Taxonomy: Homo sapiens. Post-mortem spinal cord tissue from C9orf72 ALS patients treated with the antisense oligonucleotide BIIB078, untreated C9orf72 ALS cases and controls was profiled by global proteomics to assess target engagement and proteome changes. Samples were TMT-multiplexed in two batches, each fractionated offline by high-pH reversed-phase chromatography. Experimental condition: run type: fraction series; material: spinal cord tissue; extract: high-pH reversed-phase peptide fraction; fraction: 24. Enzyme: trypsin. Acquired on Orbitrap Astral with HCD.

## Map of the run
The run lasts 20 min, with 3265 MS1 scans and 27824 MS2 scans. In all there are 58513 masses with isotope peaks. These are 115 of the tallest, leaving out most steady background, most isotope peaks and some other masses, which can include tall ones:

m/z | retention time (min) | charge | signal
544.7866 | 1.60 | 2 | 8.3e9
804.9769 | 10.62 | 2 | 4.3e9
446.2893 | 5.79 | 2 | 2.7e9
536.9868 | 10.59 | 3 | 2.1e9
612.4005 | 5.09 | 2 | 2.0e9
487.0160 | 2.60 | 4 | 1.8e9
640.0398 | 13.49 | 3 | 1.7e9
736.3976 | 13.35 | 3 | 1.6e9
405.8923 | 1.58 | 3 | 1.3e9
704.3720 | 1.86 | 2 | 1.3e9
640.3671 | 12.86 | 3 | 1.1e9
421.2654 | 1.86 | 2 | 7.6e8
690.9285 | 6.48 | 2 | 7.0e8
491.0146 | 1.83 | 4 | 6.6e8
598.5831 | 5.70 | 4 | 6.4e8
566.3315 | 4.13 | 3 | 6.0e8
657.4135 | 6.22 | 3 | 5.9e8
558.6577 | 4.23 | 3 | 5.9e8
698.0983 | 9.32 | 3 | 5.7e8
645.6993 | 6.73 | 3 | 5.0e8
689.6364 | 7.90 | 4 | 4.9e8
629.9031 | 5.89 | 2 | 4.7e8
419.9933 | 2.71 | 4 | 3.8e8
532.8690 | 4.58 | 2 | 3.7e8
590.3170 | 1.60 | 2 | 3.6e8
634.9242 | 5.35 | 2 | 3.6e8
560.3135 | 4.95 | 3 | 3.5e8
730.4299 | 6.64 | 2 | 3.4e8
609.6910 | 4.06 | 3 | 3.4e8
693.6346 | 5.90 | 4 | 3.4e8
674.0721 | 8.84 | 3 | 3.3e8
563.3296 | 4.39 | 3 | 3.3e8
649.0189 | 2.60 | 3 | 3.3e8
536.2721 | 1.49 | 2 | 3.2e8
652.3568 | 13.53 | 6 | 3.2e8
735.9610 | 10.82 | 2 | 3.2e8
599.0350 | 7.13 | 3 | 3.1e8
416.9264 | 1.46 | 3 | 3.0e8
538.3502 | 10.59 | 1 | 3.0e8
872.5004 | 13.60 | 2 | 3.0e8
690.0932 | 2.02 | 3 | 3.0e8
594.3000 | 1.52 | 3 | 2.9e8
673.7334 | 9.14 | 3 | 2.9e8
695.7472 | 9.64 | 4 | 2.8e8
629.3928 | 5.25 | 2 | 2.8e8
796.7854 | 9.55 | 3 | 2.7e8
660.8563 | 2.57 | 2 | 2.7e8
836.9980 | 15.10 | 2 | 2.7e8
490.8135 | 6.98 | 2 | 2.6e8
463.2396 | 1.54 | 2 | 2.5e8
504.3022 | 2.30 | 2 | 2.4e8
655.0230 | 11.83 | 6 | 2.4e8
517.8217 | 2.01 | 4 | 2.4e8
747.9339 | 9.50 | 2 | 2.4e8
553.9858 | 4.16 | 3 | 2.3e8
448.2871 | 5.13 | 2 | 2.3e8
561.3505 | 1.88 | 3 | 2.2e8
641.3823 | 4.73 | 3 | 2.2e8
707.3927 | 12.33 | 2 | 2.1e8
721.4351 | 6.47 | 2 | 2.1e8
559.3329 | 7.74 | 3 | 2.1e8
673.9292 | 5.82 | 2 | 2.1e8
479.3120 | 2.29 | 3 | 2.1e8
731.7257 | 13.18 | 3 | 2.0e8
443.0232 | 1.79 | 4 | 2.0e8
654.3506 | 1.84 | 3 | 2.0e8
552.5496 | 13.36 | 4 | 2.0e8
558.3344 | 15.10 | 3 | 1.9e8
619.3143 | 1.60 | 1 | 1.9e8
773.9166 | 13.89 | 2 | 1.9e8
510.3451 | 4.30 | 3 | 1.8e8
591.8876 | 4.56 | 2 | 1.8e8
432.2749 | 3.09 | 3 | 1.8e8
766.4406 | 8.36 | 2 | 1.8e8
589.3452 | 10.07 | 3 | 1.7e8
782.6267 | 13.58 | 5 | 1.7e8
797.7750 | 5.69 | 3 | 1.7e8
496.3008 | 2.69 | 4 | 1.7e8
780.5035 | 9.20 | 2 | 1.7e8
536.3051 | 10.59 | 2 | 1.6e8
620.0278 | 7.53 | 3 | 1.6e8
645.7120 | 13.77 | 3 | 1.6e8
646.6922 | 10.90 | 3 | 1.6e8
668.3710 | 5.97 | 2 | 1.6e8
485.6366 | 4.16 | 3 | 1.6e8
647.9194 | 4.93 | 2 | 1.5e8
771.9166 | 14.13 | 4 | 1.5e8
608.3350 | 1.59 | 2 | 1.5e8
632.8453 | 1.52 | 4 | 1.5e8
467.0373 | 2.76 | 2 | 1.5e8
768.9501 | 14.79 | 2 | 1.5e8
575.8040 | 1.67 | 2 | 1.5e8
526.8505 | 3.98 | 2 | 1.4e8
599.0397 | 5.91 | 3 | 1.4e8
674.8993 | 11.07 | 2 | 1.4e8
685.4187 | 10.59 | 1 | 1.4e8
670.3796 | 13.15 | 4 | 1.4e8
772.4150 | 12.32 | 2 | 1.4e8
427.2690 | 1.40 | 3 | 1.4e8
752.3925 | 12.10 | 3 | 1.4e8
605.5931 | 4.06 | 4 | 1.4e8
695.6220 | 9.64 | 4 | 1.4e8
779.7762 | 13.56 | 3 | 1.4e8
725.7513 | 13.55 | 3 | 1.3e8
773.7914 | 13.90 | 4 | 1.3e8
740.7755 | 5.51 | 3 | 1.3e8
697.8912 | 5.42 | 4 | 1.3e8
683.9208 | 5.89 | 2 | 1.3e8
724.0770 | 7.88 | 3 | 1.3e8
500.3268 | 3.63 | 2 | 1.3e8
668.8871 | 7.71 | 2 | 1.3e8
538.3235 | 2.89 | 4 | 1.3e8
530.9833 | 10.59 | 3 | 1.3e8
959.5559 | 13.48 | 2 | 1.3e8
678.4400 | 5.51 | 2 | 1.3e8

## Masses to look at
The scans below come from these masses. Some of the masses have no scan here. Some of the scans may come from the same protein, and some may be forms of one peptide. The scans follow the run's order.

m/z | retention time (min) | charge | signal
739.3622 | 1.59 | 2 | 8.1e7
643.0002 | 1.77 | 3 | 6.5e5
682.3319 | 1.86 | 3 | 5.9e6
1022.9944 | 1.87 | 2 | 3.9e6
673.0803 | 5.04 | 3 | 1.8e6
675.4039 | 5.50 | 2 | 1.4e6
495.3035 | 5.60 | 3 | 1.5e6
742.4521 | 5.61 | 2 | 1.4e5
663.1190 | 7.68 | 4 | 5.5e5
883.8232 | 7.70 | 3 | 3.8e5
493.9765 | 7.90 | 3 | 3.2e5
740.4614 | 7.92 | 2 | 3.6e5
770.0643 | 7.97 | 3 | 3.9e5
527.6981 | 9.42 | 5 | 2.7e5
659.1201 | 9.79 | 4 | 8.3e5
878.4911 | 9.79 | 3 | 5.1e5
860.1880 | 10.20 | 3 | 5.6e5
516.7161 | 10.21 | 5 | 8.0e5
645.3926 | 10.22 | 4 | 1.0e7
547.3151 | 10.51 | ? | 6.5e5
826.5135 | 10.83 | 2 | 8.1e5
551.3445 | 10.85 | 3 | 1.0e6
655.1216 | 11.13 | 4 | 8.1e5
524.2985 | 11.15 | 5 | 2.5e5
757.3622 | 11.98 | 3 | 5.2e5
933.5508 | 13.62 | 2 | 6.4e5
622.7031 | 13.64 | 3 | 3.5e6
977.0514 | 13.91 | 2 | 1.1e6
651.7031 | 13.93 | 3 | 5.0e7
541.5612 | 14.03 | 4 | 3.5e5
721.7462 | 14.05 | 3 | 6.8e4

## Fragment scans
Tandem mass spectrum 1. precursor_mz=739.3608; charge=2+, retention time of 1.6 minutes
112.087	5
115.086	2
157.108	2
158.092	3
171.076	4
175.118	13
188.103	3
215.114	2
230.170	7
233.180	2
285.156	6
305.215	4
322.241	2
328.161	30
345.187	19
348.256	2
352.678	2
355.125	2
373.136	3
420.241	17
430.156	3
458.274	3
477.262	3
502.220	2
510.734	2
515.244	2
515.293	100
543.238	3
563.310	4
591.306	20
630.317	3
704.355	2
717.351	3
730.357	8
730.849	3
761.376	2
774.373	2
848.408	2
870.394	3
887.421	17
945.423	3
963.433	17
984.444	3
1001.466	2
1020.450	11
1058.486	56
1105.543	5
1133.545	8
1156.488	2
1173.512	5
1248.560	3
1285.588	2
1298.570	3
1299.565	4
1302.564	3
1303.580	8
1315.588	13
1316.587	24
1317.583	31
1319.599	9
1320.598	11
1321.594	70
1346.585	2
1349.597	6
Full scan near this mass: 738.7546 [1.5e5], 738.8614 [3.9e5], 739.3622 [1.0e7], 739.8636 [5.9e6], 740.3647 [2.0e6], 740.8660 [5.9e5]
Suggested sequence: [TMTpro]-DGNP[Oxidation]GSDGLP[Oxidation]GR
P(correct): 75%
Source protein: Collagen alpha-1(III) chain (COL3A1, P02461), if the peptide is right
Fragment annotation: 175.118 [y1+], 345.187 [y3+], 458.274 [y4+], 515.293 [y5+], 630.317 [y6+], 717.351 [y7+], 774.373 [y8+], 887.421 [y9+], 1001.466 [y10+], 1058.486 [y11+], 420.241 [b1+], 477.262 [b2+], 591.306 [b3+], 704.355 [b4+], 761.376 [b5+], 848.408 [b6+], 963.433 [b7+], 1020.450 [b8+], 1133.545 [b9+], 157.108 [y1-H2O+], 158.092 [y1-NH3+], 215.114 [y2-NH3+], 328.161 [y3-NH3+], 870.394 [y9-NH3+], 984.444 [y10-NH3+], 945.423 [b7-H2O+], 1285.588 [b11-H2O+], 563.310 [a3+], 1105.543 [a9+], 730.357 [precursor-H2O++], 730.849 [precursor-NH3++], 171.076 [internal P[Oxidation]G], 373.136 [internal P[Oxidation]GSD], 430.156 [internal P[Oxidation]GSDG], 543.238 [internal P[Oxidation]GSDGL], 112.087 [imm(R-NH3)], 305.215 [tag ion]

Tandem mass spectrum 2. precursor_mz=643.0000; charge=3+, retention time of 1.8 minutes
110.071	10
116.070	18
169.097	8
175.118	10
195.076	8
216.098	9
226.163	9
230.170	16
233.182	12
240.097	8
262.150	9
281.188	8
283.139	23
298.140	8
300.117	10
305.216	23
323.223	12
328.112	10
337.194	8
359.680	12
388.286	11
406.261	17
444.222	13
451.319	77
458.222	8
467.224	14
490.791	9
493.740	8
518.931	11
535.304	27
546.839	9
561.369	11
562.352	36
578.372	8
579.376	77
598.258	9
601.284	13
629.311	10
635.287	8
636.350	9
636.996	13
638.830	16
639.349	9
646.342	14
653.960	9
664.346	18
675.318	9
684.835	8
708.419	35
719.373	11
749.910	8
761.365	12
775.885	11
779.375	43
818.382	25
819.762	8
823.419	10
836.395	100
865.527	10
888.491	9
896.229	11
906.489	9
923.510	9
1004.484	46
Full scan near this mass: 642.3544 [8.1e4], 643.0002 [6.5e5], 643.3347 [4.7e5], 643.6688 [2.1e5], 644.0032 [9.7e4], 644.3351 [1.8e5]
Suggested sequence: [TMTpro]-TEEDGPANTEQK[TMTpro]
P(correct): 99%
Source protein: Zinc finger and SCAN domain-containing protein 18 (ZSCAN18, Q8TBC5)
Fragment annotation: 451.319 [y1+], 226.163 [y1++], 579.376 [y2+], 708.419 [y3+], 923.510 [y5+], 761.365 [y11++], 406.261 [b1+], 535.304 [b2+], 664.346 [b3+], 779.375 [b4+], 836.395 [b5+], 1004.484 [b7+], 561.369 [y2-H2O+], 562.352 [y2-NH3+], 906.489 [y5-NH3+], 646.342 [b3-H2O+], 818.382 [b5-H2O+], 636.350 [a3+], 636.996 [precursor-H2O+++], 169.097 [internal PA], 216.098 [internal NT], 283.139 [internal PAN], 305.216 [tag ion]

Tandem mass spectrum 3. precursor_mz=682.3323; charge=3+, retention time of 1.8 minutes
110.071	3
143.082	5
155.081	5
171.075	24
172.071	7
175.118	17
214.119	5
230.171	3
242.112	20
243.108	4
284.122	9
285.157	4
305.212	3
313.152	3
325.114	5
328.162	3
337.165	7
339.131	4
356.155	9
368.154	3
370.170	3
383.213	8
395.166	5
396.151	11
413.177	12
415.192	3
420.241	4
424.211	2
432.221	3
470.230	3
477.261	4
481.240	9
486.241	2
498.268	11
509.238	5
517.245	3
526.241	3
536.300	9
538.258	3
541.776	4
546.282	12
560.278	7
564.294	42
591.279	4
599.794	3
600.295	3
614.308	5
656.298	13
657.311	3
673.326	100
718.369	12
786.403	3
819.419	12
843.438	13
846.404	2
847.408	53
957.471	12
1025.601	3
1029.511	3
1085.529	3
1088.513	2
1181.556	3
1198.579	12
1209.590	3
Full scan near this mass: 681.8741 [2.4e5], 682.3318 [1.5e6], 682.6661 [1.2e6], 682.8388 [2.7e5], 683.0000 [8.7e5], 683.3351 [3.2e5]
Suggested sequence: [TMTpro]-DGSPGEP[Oxidation]GANGLP[Oxidation]GAAGER
P(correct): 90%
Source protein: Collagen alpha-1(III) chain (COL3A1, P02461)
Fragment annotation: 175.118 [y1+], 432.221 [y4+], 560.278 [y6+], 673.326 [y7+], 337.165 [y7++], 786.403 [y8+], 843.438 [y9+], 957.471 [y10+], 1085.529 [y12+], 1198.579 [y13+], 599.794 [y13++], 420.241 [b1+], 477.261 [b2+], 564.294 [b3+], 718.369 [b5+], 847.408 [b6+], 1088.513 [b9+], 415.192 [y4-NH3+], 656.298 [y7-NH3+], 328.162 [y7-H2O++], 470.230 [y10-H2O++], 1181.556 [y13-NH3+], 591.279 [y13-NH3++], 546.282 [b3-H2O+], 536.300 [a3+], 819.419 [a6+], 143.082 [internal AA], 155.081 [internal PG], 171.075 [internal P[Oxidation]G], 172.071 [internal NG], 242.112 [internal GSP], 243.108 [internal GAN], 284.122 [internal PGE], 285.157 [internal NGL], 313.152 [internal P[Oxidation]GAA], 356.155 [internal P[Oxidation]GAN], 370.170 [internal P[Oxidation]GAAG], 413.177 [internal P[Oxidation]GANG], 305.212 [tag ion], 600.295 [y13++ iso1]

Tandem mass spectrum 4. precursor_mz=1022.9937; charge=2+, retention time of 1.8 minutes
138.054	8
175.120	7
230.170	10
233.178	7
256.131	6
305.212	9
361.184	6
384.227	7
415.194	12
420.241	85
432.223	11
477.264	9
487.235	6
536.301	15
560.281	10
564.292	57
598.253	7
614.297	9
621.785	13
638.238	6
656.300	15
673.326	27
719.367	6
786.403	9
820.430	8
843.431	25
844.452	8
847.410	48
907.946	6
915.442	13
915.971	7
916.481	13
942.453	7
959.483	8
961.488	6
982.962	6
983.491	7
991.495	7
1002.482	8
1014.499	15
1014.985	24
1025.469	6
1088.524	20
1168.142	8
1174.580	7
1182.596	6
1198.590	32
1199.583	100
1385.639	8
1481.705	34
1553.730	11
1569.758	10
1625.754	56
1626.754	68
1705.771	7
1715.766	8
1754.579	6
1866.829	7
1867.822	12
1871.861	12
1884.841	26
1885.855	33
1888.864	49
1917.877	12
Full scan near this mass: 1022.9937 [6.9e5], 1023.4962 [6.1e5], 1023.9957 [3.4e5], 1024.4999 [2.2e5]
Same neutral mass as scan 3, in a different charge state and at about the same time. The peaks in common include scan 3's b9+, y1+, y4+, y6+, y7+, y8+, y9+ and y13+.
Suggested sequence: [TMTpro]-DGSPGEP[Oxidation]GANGLP[Oxidation]GAAGER
P(correct): 70%
Source protein: Collagen alpha-1(III) chain (COL3A1, P02461), if the peptide is right
Fragment annotation: 175.120 [y1+], 361.184 [y3+], 432.223 [y4+], 560.281 [y6+], 673.326 [y7+], 786.403 [y8+], 843.431 [y9+], 1198.590 [y13+], 1481.705 [y16+], 1625.754 [y18+], 420.241 [b1+], 477.264 [b2+], 564.292 [b3+], 847.410 [b6+], 1088.524 [b9+], 415.194 [y4-NH3+], 656.300 [y7-NH3+], 942.453 [b7-H2O+], 536.301 [a3+], 1014.499 [precursor-NH3++], 1626.754 [y18+ iso1]

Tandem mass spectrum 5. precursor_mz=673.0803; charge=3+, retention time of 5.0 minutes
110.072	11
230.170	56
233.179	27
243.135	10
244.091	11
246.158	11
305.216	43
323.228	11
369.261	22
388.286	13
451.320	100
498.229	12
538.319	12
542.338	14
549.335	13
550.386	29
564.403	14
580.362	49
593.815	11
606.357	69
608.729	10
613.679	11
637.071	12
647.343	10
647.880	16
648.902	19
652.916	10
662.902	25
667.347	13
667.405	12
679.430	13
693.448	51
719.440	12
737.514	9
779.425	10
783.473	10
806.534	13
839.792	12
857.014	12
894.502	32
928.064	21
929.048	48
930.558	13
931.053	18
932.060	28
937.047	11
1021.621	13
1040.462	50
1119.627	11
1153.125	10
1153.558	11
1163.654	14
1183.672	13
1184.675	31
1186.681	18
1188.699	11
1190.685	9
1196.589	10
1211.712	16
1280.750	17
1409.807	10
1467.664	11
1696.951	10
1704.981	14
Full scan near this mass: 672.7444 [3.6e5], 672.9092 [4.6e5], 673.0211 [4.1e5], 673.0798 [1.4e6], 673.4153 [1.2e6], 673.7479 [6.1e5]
Suggested sequence: [TMTpro]-K[TMTpro]VC[Carbamidomethyl]TNIIEK[TMTpro]
P(correct): 99%
Source protein: Myoferlin (MYOF, Q9NZM1)
Fragment annotation: 451.320 [y1+], 580.362 [y2+], 693.448 [y3+], 806.534 [y4+], 1021.621 [y6+], 737.514 [b1+], 369.261 [b1++], 549.335 [b4++], 1211.712 [b5+], 606.357 [b5++], 662.902 [b6++], 719.440 [b7++], 1163.654 [y7-H2O+], 667.405 [precursor-NH3+++], 305.216 [tag ion]

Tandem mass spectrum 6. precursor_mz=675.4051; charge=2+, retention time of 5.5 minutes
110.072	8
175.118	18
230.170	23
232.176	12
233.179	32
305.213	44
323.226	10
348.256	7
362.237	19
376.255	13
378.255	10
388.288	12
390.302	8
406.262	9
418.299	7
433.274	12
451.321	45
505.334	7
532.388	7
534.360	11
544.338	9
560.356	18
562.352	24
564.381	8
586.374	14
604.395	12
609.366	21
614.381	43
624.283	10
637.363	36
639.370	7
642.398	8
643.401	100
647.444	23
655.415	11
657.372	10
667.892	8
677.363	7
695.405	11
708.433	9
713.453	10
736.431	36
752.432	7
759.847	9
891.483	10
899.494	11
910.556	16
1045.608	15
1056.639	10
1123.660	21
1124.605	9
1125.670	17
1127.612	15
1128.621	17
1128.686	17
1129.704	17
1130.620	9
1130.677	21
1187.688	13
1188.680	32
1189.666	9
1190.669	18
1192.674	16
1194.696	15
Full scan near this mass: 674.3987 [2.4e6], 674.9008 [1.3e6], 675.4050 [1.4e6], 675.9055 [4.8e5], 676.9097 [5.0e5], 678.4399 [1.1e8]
Suggested sequence: [TMTpro]-GAVYGFK[TMTpro]
P(correct): 90%
Source protein: Formin-like protein 2 (FMNL2, Q96PY5) (or a close relative)
Fragment annotation: 451.321 [y1+], 655.415 [y3+], 362.237 [b1+], 433.274 [b2+], 695.405 [b4+], 752.432 [b5+], 899.494 [b6+], 305.213 [tag ion]

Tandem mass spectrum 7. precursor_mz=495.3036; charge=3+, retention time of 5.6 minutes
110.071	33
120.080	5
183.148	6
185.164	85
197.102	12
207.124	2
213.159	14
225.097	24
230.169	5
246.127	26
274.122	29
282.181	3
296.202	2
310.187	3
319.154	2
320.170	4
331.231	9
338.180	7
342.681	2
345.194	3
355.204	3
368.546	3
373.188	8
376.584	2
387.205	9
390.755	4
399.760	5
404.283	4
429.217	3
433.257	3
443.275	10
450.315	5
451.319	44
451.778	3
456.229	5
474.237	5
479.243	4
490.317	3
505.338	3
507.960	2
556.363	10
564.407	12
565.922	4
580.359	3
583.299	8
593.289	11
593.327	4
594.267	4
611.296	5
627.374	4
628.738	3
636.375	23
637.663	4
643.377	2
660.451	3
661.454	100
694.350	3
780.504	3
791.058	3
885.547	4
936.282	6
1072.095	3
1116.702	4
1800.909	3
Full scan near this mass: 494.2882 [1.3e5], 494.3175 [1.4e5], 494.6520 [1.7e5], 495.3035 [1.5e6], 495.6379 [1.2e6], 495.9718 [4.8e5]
Suggested sequence: VIC[Carbamidomethyl]ILSHPIK[TMTpro]
P(correct): 99%
Source protein: Rab GDP dissociation inhibitor beta (GDI2, P50395)
Fragment annotation: 451.319 [y1+], 564.407 [y2+], 661.454 [y3+], 331.231 [y3++], 399.760 [y4++], 885.547 [y5+], 443.275 [y5++], 556.363 [y7++], 636.375 [y8++], 213.159 [b2+], 373.188 [b3+], 780.504 [y4-H2O+], 627.374 [y8-H2O++], 185.164 [a2+], 345.194 [a3+], 197.102 [internal SH-CO], 225.097 [internal SH], 246.127 [internal IC[Carbamidomethyl]-CO], 274.122 [internal IC[Carbamidomethyl]], 320.170 [internal LSH-H2O], 338.180 [internal LSH], 387.205 [internal IC[Carbamidomethyl]I], 474.237 [internal C[Carbamidomethyl]ILS], 110.071 [imm(H)]

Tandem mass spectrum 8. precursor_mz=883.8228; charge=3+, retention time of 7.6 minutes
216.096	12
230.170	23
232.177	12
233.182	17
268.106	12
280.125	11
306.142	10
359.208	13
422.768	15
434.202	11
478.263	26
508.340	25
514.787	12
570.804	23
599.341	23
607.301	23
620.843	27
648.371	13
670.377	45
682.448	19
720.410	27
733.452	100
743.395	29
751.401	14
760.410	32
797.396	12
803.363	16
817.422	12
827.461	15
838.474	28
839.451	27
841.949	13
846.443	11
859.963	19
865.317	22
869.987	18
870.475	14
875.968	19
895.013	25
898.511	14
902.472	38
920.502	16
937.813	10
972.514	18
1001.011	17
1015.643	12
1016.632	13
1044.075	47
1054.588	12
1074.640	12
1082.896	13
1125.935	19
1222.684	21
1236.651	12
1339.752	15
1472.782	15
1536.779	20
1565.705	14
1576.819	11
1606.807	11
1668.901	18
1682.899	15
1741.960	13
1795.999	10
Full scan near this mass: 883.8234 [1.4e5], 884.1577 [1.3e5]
Suggested sequence: [TMTpro]-K[TMTpro]DC[Carbamidomethyl]EVVM[Oxidation]M[Oxidation]IGLPGAGK[TMTpro]
P(correct): 90%
Source protein: Heterogeneous nuclear ribonucleoprotein U (HNRNPU, Q00839)
Fragment annotation: 508.340 [y2+], 733.452 [y5+], 1016.632 [y8+], 620.843 [b5++], 1339.752 [b6+], 670.377 [b6++], 817.422 [b8++], 902.472 [b10++], 1222.684 [b5-H2O+], 1682.899 [b9-CH4SO+]

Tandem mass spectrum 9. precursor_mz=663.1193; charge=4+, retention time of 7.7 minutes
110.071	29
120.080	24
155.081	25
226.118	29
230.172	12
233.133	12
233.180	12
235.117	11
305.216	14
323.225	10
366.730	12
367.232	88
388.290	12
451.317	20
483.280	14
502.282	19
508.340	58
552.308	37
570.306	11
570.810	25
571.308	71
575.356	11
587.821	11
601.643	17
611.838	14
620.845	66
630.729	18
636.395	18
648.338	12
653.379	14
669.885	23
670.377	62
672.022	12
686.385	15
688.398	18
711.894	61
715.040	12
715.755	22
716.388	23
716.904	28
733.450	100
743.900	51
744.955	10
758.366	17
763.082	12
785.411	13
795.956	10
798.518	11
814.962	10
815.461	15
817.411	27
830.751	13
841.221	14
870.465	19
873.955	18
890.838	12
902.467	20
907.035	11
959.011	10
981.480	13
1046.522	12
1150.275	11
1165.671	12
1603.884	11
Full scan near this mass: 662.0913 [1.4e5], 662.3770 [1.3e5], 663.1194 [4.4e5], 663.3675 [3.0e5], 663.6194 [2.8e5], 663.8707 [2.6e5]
The same neutral mass as scan 8, at another charge and at about the same time. The peaks in common include scan 8's b5++, b6++, b8++, b10++, y2+ and y5+.
Suggested sequence: [TMTpro]-K[TMTpro]DC[Carbamidomethyl]EVVM[Oxidation]M[Oxidation]IGLPGAGK[TMTpro]
P(correct): 99%
Source protein: Heterogeneous nuclear ribonucleoprotein U (HNRNPU, Q00839)
Fragment annotation: 451.317 [y1+], 508.340 [y2+], 636.395 [y4+], 733.450 [y5+], 367.232 [y5++], 571.308 [b4++], 620.845 [b5++], 670.377 [b6++], 743.900 [b7++], 817.411 [b8++], 873.955 [b9++], 902.467 [b10++], 959.011 [b11++], 611.838 [b5-H2O++], 155.081 [internal PG], 226.118 [internal PGA], 305.216 [tag ion]

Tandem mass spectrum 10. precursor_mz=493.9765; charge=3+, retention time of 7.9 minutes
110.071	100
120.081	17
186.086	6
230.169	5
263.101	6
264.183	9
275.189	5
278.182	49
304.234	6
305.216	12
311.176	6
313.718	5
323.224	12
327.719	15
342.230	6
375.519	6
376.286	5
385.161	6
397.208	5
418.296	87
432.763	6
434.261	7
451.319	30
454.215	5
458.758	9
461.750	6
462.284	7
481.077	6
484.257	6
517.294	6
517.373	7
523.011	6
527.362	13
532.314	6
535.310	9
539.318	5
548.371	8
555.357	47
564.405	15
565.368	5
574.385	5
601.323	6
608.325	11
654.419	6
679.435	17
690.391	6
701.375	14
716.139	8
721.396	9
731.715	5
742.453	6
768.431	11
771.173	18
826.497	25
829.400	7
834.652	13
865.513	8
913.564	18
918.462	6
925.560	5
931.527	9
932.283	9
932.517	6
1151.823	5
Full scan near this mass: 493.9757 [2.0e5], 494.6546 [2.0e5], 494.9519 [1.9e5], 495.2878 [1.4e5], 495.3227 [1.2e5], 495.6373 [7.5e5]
Suggested sequence: [TMTpro]-IHVFDLK[TMTpro]
P(correct): 99%
Source protein: Formin-like protein 2 (FMNL2, Q96PY5)
Fragment annotation: 451.319 [y1+], 564.405 [y2+], 679.435 [y3+], 826.497 [y4+], 925.560 [y5+], 418.296 [b1+], 555.357 [b2+], 278.182 [b2++], 654.419 [b3+], 327.719 [b3++], 458.758 [b5++], 527.362 [a2+], 263.101 [internal FD], 110.071 [imm(H)], 120.081 [imm(F)], 305.216 [tag ion]

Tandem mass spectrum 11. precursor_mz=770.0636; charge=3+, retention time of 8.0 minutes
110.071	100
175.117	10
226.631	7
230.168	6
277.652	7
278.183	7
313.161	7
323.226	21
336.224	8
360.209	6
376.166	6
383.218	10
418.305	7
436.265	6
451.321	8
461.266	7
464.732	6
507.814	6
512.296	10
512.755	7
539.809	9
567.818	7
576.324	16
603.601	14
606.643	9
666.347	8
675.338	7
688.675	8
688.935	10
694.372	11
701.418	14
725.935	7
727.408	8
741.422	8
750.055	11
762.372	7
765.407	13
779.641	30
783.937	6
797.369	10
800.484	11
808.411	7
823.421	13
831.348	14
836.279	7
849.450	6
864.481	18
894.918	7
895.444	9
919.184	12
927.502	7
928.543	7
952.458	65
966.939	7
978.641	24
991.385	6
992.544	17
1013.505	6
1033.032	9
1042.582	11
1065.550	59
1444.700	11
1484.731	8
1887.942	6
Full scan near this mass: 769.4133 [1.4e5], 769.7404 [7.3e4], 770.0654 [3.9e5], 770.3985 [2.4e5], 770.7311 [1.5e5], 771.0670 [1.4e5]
Suggested sequence: [TMTpro]-M[Oxidation]IEAVQNHIGSLNWGYR
P(correct): 99%
Source protein: Thioredoxin reductase 1, cytoplasmic (TXNRD1, Q16881)
Fragment annotation: 175.117 [y1+], 808.411 [y6+], 895.444 [y7+], 952.458 [y8+], 1065.550 [y9+], 1444.700 [y12+], 694.372 [b3+], 765.407 [b4+], 864.481 [b5+], 992.544 [b6+], 800.484 [b5-CH4SO+], 928.543 [b6-CH4SO+], 1042.582 [b7-CH4SO+], 110.071 [imm(H)]

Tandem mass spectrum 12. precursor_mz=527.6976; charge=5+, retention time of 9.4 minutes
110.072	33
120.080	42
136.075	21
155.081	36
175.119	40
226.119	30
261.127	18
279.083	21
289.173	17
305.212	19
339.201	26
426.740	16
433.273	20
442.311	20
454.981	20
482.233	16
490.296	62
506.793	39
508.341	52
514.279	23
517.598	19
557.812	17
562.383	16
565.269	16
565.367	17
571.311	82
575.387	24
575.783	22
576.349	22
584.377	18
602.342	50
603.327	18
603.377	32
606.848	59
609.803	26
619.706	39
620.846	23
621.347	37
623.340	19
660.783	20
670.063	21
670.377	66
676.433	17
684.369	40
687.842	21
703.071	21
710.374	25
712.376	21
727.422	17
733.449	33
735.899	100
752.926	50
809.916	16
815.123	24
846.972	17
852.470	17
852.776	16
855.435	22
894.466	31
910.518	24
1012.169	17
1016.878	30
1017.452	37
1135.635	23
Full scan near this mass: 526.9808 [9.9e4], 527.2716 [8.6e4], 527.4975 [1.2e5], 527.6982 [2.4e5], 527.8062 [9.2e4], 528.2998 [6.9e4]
Suggested sequence: [TMTpro]-K[TMTpro]DC[Carbamidomethyl]EVVMM[Oxidation]IGLPGAGK[TMTpro] as its M+1 isotope
P(correct): 95%
Source protein: Heterogeneous nuclear ribonucleoprotein U (HNRNPU, Q00839)
Fragment annotation: 508.341 [y2+], 733.449 [y5+], 506.793 [b3++], 571.311 [b4++], 620.846 [b5++], 670.377 [b6++], 735.899 [b7++], 894.466 [b10++], 226.119 [internal PGA], 339.201 [internal LPGA], 305.212 [tag ion], 621.347 [b5++ iso1]

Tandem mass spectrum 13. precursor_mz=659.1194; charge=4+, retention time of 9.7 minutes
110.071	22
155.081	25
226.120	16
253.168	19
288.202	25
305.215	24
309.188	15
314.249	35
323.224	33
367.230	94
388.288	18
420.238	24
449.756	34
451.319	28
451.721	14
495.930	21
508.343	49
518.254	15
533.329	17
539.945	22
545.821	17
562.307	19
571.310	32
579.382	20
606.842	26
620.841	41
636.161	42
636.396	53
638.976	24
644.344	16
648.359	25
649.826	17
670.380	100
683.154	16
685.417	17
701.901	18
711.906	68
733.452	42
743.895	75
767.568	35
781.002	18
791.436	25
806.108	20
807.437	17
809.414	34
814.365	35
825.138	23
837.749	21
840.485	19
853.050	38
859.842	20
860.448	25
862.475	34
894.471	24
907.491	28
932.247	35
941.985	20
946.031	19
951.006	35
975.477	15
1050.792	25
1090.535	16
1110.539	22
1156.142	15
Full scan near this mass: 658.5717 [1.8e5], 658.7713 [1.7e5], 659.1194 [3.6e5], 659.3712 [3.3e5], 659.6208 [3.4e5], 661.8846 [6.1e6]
Against scan 8, the neutral mass is about 16.00 Da lighter. Shared peaks include scan 8's b5++, b6++, y2+ and y5+. Moved by the same mass, divided by the ion's charge: scan 8's b8++ to 809.414, b10++ to 894.471.
Suggested sequence: [TMTpro]-K[TMTpro]DC[Carbamidomethyl]EVVM[Oxidation]MIGLPGAGK[TMTpro]
P(correct): 95%
Source protein: Heterogeneous nuclear ribonucleoprotein U (HNRNPU, Q00839)
Fragment annotation: 451.319 [y1+], 508.343 [y2+], 579.382 [y3+], 636.396 [y4+], 733.452 [y5+], 367.230 [y5++], 571.310 [b4++], 620.841 [b5++], 670.380 [b6++], 743.895 [b7++], 809.414 [b8++], 894.471 [b10++], 951.006 [b11++], 562.307 [b4-H2O++], 226.120 [internal PGA], 305.215 [tag ion]

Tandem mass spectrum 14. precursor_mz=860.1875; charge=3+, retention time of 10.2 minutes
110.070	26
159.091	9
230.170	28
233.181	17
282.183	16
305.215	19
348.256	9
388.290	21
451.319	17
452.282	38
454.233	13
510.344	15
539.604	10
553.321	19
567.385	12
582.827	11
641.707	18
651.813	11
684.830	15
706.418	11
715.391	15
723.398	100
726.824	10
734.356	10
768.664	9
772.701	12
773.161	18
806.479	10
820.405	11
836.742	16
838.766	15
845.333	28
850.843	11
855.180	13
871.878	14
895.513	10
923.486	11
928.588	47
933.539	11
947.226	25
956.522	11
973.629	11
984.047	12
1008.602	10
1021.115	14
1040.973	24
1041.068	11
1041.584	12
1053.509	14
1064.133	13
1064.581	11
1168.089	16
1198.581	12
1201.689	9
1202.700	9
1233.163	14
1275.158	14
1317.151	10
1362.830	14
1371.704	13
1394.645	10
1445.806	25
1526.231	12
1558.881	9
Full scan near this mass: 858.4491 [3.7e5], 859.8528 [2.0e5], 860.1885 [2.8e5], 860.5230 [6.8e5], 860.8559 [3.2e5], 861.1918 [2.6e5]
Suggested sequence: [TMTpro]-FVGDPALVLNDIHK[TMTpro]K[TMTpro]
P(correct): 90%
Source protein: Dystroglycan 1 (DAG1, Q14118)
Fragment annotation: 451.319 [y1+], 567.385 [y4++], 1362.830 [y6+], 928.588 [y11++], 1064.133 [y14++], 452.282 [b1+], 723.398 [b4+], 1445.806 [b11+], 1558.881 [b12+], 282.183 [internal PAL], 110.070 [imm(H)], 305.215 [tag ion]

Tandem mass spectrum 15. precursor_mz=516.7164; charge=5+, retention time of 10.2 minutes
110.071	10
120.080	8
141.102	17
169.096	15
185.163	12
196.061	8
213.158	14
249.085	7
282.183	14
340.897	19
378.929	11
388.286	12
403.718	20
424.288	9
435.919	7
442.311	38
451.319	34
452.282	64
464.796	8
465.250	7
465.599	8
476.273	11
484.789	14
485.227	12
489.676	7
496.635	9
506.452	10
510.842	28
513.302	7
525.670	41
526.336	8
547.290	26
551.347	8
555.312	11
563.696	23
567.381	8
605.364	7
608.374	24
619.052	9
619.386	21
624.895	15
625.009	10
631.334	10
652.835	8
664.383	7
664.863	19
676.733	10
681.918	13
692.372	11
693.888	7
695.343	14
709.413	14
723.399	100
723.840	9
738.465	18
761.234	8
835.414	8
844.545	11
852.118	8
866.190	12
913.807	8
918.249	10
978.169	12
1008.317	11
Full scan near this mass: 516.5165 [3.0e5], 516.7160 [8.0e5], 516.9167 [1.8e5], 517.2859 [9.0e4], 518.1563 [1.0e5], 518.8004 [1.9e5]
Suggested sequence: [TMTpro]-FVGDPALVLNDIHK[TMTpro]K[TMTpro] as its M+1 isotope
P(correct): 99%
Source protein: Dystroglycan 1 (DAG1, Q14118)
Fragment annotation: 451.319 [y1+], 442.311 [y2++], 510.842 [y3++], 340.897 [y3+++], 567.381 [y4++], 624.895 [y5++], 681.918 [y6++], 738.465 [y7++], 525.670 [y8+++], 844.545 [y9++], 619.386 [y11+++], 676.733 [y13+++], 452.282 [b1+], 551.347 [b2+], 608.374 [b3+], 723.399 [b4+], 424.288 [a1+], 141.102 [internal PA-CO], 169.096 [internal PA], 185.163 [internal LV-CO], 213.158 [internal LV], 110.071 [imm(H)], 120.080 [imm(F)]

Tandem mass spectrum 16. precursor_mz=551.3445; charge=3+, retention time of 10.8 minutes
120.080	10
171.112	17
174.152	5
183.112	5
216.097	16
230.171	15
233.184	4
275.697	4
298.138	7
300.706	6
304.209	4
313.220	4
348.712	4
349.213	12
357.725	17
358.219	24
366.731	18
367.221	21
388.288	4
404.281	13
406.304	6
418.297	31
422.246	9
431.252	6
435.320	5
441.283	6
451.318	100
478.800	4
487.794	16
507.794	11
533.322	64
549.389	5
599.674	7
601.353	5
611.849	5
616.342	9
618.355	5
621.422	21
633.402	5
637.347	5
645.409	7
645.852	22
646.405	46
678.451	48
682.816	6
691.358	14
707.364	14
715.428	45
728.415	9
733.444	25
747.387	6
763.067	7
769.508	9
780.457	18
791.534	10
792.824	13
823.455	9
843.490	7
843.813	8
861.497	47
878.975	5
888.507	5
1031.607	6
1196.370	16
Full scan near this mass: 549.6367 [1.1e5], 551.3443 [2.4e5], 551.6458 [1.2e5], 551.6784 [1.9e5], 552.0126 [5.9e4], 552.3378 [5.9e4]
Suggested sequence: [TMTpro]-LDLSQLGAVK[TMTpro]
P(correct): 99%
Source protein: Tectonin beta-propeller repeat-containing protein 2 (TECPR2, O15040)
Fragment annotation: 451.318 [y1+], 275.697 [y2++], 621.422 [y3+], 678.451 [y4+], 791.534 [y5+], 418.297 [b1+], 533.322 [b2+], 646.405 [b3+], 733.444 [b4+], 861.497 [b5+], 1031.607 [b7+], 715.428 [b4-H2O+], 843.490 [b5-H2O+], 171.112 [internal LG], 216.097 [internal SQ]

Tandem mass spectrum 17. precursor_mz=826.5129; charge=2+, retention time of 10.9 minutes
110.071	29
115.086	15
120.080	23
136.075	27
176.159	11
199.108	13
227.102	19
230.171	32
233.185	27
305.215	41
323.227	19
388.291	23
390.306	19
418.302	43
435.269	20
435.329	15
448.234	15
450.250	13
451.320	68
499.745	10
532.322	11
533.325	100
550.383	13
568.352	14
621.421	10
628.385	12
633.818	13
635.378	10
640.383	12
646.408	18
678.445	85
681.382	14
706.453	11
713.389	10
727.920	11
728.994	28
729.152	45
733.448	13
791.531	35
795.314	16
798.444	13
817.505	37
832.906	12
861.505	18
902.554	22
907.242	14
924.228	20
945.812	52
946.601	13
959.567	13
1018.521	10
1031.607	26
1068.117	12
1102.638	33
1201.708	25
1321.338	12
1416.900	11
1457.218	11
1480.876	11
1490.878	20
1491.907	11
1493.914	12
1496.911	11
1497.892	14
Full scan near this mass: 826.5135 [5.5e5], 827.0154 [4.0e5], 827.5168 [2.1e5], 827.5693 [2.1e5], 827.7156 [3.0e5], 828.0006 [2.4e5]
Same neutral mass as scan 16, in a different charge state and at about the same time. Recurring here: that scan's b3+, b4+, b5+, b7+, y1+, y3+, y4+ and y5+.
Suggested sequence: [TMTpro]-LDLSQLGAVK[TMTpro]
P(correct): 99%
Source protein: Tectonin beta-propeller repeat-containing protein 2 (TECPR2, O15040)
Fragment annotation: 451.320 [y1+], 550.383 [y2+], 621.421 [y3+], 678.445 [y4+], 791.531 [y5+], 418.302 [b1+], 533.325 [b2+], 646.408 [b3+], 733.448 [b4+], 861.505 [b5+], 1031.607 [b7+], 1102.638 [b8+], 1201.708 [b9+], 902.554 [y6-NH3+], 390.306 [a1+], 817.505 [precursor-H2O++], 305.215 [tag ion]

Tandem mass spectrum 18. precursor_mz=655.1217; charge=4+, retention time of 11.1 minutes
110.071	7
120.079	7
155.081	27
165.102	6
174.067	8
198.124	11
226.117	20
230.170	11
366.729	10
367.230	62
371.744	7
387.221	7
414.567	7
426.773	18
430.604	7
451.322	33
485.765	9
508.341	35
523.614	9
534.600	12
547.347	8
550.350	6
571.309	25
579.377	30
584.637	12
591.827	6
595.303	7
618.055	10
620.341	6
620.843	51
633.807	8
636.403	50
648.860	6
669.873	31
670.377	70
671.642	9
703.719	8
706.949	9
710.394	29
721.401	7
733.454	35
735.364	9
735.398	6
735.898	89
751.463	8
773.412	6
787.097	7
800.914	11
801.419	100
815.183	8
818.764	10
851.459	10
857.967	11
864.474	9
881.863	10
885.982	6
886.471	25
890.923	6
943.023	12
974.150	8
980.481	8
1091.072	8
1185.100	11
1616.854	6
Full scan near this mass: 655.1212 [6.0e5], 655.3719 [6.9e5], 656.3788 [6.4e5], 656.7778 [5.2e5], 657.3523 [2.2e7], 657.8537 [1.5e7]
Against scan 13, this peptide measures about 15.99 Da lighter. Shared peaks include scan 13's b5++, b6++, y1+, y2+, y3+, y4+, y5+ and y5++. Shifted by that mass, divided by the ion's charge: that scan's b7++ to 735.898, b8++ to 801.419, b10++ to 886.471, b11++ to 943.023.
Suggested sequence: [TMTpro]-K[TMTpro]DC[Carbamidomethyl]EVVMMIGLPGAGK[TMTpro]
P(correct): 99%
Source protein: Heterogeneous nuclear ribonucleoprotein U (HNRNPU, Q00839)
Fragment annotation: 451.322 [y1+], 508.341 [y2+], 579.377 [y3+], 636.403 [y4+], 733.454 [y5+], 367.230 [y5++], 426.773 [b2++], 571.309 [b4++], 620.843 [b5++], 670.377 [b6++], 735.898 [b7++], 801.419 [b8++], 857.967 [b9++], 886.471 [b10++], 943.023 [b11++], 155.081 [internal PG], 226.117 [internal PGA]

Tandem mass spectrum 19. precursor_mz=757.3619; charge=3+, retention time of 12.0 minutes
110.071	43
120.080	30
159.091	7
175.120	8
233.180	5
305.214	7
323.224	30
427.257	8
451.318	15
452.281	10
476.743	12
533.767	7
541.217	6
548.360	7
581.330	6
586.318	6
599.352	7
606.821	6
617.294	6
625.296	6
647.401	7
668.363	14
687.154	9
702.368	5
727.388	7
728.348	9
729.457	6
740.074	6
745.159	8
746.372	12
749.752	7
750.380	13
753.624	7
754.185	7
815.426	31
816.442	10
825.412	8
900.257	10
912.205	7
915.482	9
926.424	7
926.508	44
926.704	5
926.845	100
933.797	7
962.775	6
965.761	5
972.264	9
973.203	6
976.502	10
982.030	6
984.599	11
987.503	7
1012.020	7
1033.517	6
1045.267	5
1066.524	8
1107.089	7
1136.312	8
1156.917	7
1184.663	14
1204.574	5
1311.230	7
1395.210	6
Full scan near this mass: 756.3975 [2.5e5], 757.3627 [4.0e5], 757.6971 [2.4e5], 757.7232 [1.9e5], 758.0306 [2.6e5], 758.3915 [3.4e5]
Suggested sequence: [TMTpro]-EFSFHNFNQAFGFMSR
P(correct): 90%
Source protein: Pterin-4-alpha-carbinolamine dehydratase 2 (PCBD2, Q9H0N5)
Fragment annotation: 175.120 [y1+], 1204.574 [y10+], 581.330 [b2+], 668.363 [b3+], 815.426 [b4+], 476.743 [b5++], 1066.524 [b6+], 533.767 [b6++], 728.348 [b9++], 926.424 [y8-NH3+], 110.071 [imm(H)], 120.080 [imm(F)], 305.214 [tag ion]

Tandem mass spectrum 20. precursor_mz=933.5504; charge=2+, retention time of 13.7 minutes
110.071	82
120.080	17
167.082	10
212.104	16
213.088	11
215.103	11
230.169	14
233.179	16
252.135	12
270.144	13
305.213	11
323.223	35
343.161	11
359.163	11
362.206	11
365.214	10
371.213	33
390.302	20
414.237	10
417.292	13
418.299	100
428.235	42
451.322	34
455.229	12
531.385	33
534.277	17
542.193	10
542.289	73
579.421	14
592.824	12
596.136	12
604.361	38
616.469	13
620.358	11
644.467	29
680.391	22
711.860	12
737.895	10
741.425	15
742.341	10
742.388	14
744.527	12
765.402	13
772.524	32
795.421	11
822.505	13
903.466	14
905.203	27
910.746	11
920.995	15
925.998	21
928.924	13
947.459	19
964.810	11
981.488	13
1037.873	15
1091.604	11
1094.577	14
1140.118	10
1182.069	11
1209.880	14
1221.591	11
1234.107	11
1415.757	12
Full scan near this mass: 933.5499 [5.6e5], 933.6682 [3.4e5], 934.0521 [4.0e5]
Suggested sequence: [TMTpro]-LIIQIWDNDK[TMTpro]
P(correct): 99%
Source protein: Myoferlin (MYOF, Q9NZM1)
Fragment annotation: 451.322 [y1+], 680.391 [y3+], 795.421 [y4+], 981.488 [y5+], 1094.577 [y6+], 418.299 [b1+], 531.385 [b2+], 644.467 [b3+], 772.524 [b4+], 390.302 [a1+], 616.469 [a3+], 744.527 [a4+], 305.213 [tag ion]

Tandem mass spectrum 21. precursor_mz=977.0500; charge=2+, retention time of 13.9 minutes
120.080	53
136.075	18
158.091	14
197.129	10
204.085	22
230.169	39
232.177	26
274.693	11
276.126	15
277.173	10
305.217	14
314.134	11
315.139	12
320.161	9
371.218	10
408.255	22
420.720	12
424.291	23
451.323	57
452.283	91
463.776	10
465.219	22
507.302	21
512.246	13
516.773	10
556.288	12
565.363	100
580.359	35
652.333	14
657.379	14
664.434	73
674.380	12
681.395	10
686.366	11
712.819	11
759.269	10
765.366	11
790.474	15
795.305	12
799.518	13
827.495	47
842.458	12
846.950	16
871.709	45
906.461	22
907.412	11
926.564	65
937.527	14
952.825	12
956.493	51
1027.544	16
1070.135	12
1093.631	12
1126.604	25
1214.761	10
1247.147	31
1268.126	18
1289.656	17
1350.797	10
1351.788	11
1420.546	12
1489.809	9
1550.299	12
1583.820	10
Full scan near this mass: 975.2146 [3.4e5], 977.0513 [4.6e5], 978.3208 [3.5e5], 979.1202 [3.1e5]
Suggested sequence: [TMTpro]-FLVYVANFDEK[TMTpro]
P(correct): 99%
Source protein: Rab GDP dissociation inhibitor beta (GDI2, P50395)
Fragment annotation: 451.323 [y1+], 580.359 [y2+], 842.458 [y4+], 956.493 [y5+], 1027.544 [y6+], 1126.604 [y7+], 1289.656 [y8+], 452.283 [b1+], 565.363 [b2+], 664.434 [b3+], 827.495 [b4+], 926.564 [b5+], 686.366 [y9-NH3++], 1093.631 [b7-H2O+], 424.291 [a1+], 120.080 [imm(F)], 136.075 [imm(Y)]

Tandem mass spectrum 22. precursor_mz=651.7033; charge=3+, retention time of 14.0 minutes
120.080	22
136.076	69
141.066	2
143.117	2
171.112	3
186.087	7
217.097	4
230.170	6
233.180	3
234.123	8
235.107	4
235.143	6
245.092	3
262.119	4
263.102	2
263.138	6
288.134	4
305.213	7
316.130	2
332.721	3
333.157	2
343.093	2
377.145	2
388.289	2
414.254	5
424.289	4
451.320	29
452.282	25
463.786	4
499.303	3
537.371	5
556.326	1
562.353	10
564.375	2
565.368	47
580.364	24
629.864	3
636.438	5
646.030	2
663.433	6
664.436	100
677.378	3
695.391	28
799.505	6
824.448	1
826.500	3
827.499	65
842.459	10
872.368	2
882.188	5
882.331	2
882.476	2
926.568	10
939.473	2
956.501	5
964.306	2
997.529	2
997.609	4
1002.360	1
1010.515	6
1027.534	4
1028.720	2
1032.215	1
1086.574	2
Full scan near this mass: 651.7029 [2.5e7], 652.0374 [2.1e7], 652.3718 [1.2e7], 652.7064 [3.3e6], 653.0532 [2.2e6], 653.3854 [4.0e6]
Same neutral mass as scan 21, at another charge and at about the same time. The peaks in common include scan 21's b3+, b4+, b5+, y1+, y2+, y4+, y5+ and y6+.
Suggested sequence: [TMTpro]-FLVYVANFDEK[TMTpro]
P(correct): 99%
Source protein: Rab GDP dissociation inhibitor beta (GDI2, P50395)
Fragment annotation: 451.320 [y1+], 580.364 [y2+], 695.391 [y3+], 842.459 [y4+], 956.501 [y5+], 1027.534 [y6+], 452.282 [b1+], 565.368 [b2+], 664.436 [b3+], 827.499 [b4+], 926.568 [b5+], 997.609 [b6+], 562.353 [y2-H2O+], 677.378 [y3-H2O+], 824.448 [y4-H2O+], 939.473 [y5-NH3+], 1010.515 [y6-NH3+], 424.289 [a1+], 537.371 [a2+], 636.438 [a3+], 799.505 [a4+], 646.030 [precursor-NH3+++], 143.117 [internal VA-CO], 171.112 [internal VA], 186.087 [internal AN], 234.123 [internal NF-CO], 235.107 [internal FD-CO], 235.143 [internal VY-CO], 262.119 [internal NF], 263.102 [internal FD], 263.138 [internal VY], 333.157 [internal ANF], 377.145 [internal NFD], 120.080 [imm(F)], 136.076 [imm(Y)], 305.213 [tag ion]

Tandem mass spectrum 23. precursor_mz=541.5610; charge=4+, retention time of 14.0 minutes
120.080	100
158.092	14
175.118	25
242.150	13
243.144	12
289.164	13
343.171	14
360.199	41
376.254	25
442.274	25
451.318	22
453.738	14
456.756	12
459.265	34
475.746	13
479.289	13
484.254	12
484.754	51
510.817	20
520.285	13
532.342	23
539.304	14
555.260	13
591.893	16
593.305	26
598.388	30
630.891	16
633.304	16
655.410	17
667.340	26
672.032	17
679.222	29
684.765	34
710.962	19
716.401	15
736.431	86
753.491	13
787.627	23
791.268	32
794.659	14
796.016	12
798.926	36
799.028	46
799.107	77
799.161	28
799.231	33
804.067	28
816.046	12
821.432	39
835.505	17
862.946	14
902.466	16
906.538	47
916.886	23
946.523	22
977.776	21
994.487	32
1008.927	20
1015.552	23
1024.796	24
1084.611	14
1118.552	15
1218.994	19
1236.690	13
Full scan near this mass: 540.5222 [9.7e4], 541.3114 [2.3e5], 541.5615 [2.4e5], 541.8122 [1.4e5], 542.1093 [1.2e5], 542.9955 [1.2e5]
Suggested sequence: [TMTpro]-LGGFGVAIQLGESGLVAGGR as its M+1 isotope
P(correct): 99%
Source protein: Peripheral plasma membrane protein CASK (CASK, O14936)
Fragment annotation: 175.118 [y1+], 289.164 [y3+], 360.199 [y4+], 459.265 [y5+], 716.401 [y8+], 902.466 [y10+], 1015.552 [y11+], 532.342 [b3+], 736.431 [b5+], 835.505 [b6+], 906.538 [b7+], 158.092 [y1-NH3+], 343.171 [y4-NH3+], 120.080 [imm(F)]

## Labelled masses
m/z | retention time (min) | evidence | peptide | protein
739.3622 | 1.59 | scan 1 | [TMTpro]-DGNP[Oxidation]GSDGLP[Oxidation]GR (uncertain) | COL3A1, if the peptide is right
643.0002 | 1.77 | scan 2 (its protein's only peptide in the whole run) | [TMTpro]-TEEDGPANTEQK[TMTpro] | ZSCAN18 (rests on one peptide)
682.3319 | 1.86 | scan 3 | [TMTpro]-DGSPGEP[Oxidation]GANGLP[Oxidation]GAAGER | COL3A1
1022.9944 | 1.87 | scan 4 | [TMTpro]-DGSPGEP[Oxidation]GANGLP[Oxidation]GAAGER (uncertain) | COL3A1, if the peptide is right
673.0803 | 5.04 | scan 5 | [TMTpro]-K[TMTpro]VC[Carbamidomethyl]TNIIEK[TMTpro] | MYOF
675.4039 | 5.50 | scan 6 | [TMTpro]-GAVYGFK[TMTpro] | FMNL2 (or a close relative)
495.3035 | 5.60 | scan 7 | VIC[Carbamidomethyl]ILSHPIK[TMTpro] | GDI2
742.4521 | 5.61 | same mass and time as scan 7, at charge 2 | VIC[Carbamidomethyl]ILSHPIK[TMTpro] | GDI2
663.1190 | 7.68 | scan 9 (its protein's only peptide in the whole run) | [TMTpro]-K[TMTpro]DC[Carbamidomethyl]EVVM[Oxidation]M[Oxidation]IGLPGAGK[TMTpro] | HNRNPU (rests on one peptide)
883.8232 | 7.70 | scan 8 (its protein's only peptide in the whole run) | [TMTpro]-K[TMTpro]DC[Carbamidomethyl]EVVM[Oxidation]M[Oxidation]IGLPGAGK[TMTpro] | HNRNPU (rests on one peptide)
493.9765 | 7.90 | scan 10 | [TMTpro]-IHVFDLK[TMTpro] | FMNL2
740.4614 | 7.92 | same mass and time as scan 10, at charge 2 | [TMTpro]-IHVFDLK[TMTpro] | FMNL2
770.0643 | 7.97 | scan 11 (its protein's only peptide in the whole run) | [TMTpro]-M[Oxidation]IEAVQNHIGSLNWGYR | TXNRD1 (rests on one peptide)
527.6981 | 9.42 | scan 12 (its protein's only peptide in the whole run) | [TMTpro]-K[TMTpro]DC[Carbamidomethyl]EVVMM[Oxidation]IGLPGAGK[TMTpro] as its M+1 isotope | HNRNPU (rests on one peptide)
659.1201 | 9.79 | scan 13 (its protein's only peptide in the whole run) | [TMTpro]-K[TMTpro]DC[Carbamidomethyl]EVVM[Oxidation]MIGLPGAGK[TMTpro] | HNRNPU (rests on one peptide)
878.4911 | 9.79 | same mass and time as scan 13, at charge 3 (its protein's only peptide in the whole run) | [TMTpro]-K[TMTpro]DC[Carbamidomethyl]EVVM[Oxidation]MIGLPGAGK[TMTpro] | HNRNPU (rests on one peptide)
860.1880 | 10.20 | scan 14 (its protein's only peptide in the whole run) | [TMTpro]-FVGDPALVLNDIHK[TMTpro]K[TMTpro] | DAG1 (rests on one peptide)
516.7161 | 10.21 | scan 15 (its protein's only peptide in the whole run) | [TMTpro]-FVGDPALVLNDIHK[TMTpro]K[TMTpro] as its M+1 isotope | DAG1 (rests on one peptide)
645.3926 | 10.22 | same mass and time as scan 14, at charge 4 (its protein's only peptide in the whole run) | [TMTpro]-FVGDPALVLNDIHK[TMTpro]K[TMTpro] | DAG1 (rests on one peptide)
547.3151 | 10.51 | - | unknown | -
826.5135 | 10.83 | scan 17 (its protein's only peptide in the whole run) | [TMTpro]-LDLSQLGAVK[TMTpro] | TECPR2 (rests on one peptide)
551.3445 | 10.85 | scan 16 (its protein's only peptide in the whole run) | [TMTpro]-LDLSQLGAVK[TMTpro] | TECPR2 (rests on one peptide)
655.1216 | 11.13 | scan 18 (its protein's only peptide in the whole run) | [TMTpro]-K[TMTpro]DC[Carbamidomethyl]EVVMMIGLPGAGK[TMTpro] | HNRNPU (rests on one peptide)
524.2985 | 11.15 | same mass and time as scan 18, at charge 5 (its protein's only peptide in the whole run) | [TMTpro]-K[TMTpro]DC[Carbamidomethyl]EVVMMIGLPGAGK[TMTpro] | HNRNPU (rests on one peptide)
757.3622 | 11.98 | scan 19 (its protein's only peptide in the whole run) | [TMTpro]-EFSFHNFNQAFGFMSR | PCBD2 (rests on one peptide)
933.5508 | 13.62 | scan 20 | [TMTpro]-LIIQIWDNDK[TMTpro] | MYOF
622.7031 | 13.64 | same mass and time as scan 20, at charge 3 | [TMTpro]-LIIQIWDNDK[TMTpro] | MYOF
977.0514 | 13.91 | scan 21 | [TMTpro]-FLVYVANFDEK[TMTpro] | GDI2
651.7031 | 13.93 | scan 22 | [TMTpro]-FLVYVANFDEK[TMTpro] | GDI2
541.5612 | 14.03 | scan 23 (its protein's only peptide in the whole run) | [TMTpro]-LGGFGVAIQLGESGLVAGGR as its M+1 isotope | CASK (rests on one peptide)
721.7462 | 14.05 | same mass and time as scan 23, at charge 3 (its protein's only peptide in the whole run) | [TMTpro]-LGGFGVAIQLGESGLVAGGR as its M+1 isotope | CASK (rests on one peptide)

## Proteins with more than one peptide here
- Scans 5 and 20: 2 peptides of Myoferlin (MYOF, Q9NZM1). These scans cover residues 407-415 and 1883-1892 of its 2061 residues.
- Scans 6 and 10: 2 peptides of Formin-like protein 2 (FMNL2, Q96PY5). These scans cover residues 720-726 and 838-844 of its 1086 residues. 1 of the peptides could also come from a close relative.
- Scans 7, 21 and 22: 2 peptides of Rab GDP dissociation inhibitor beta (GDI2, P50395). These scans cover residues 143-153 and 300-309 of its 445 residues.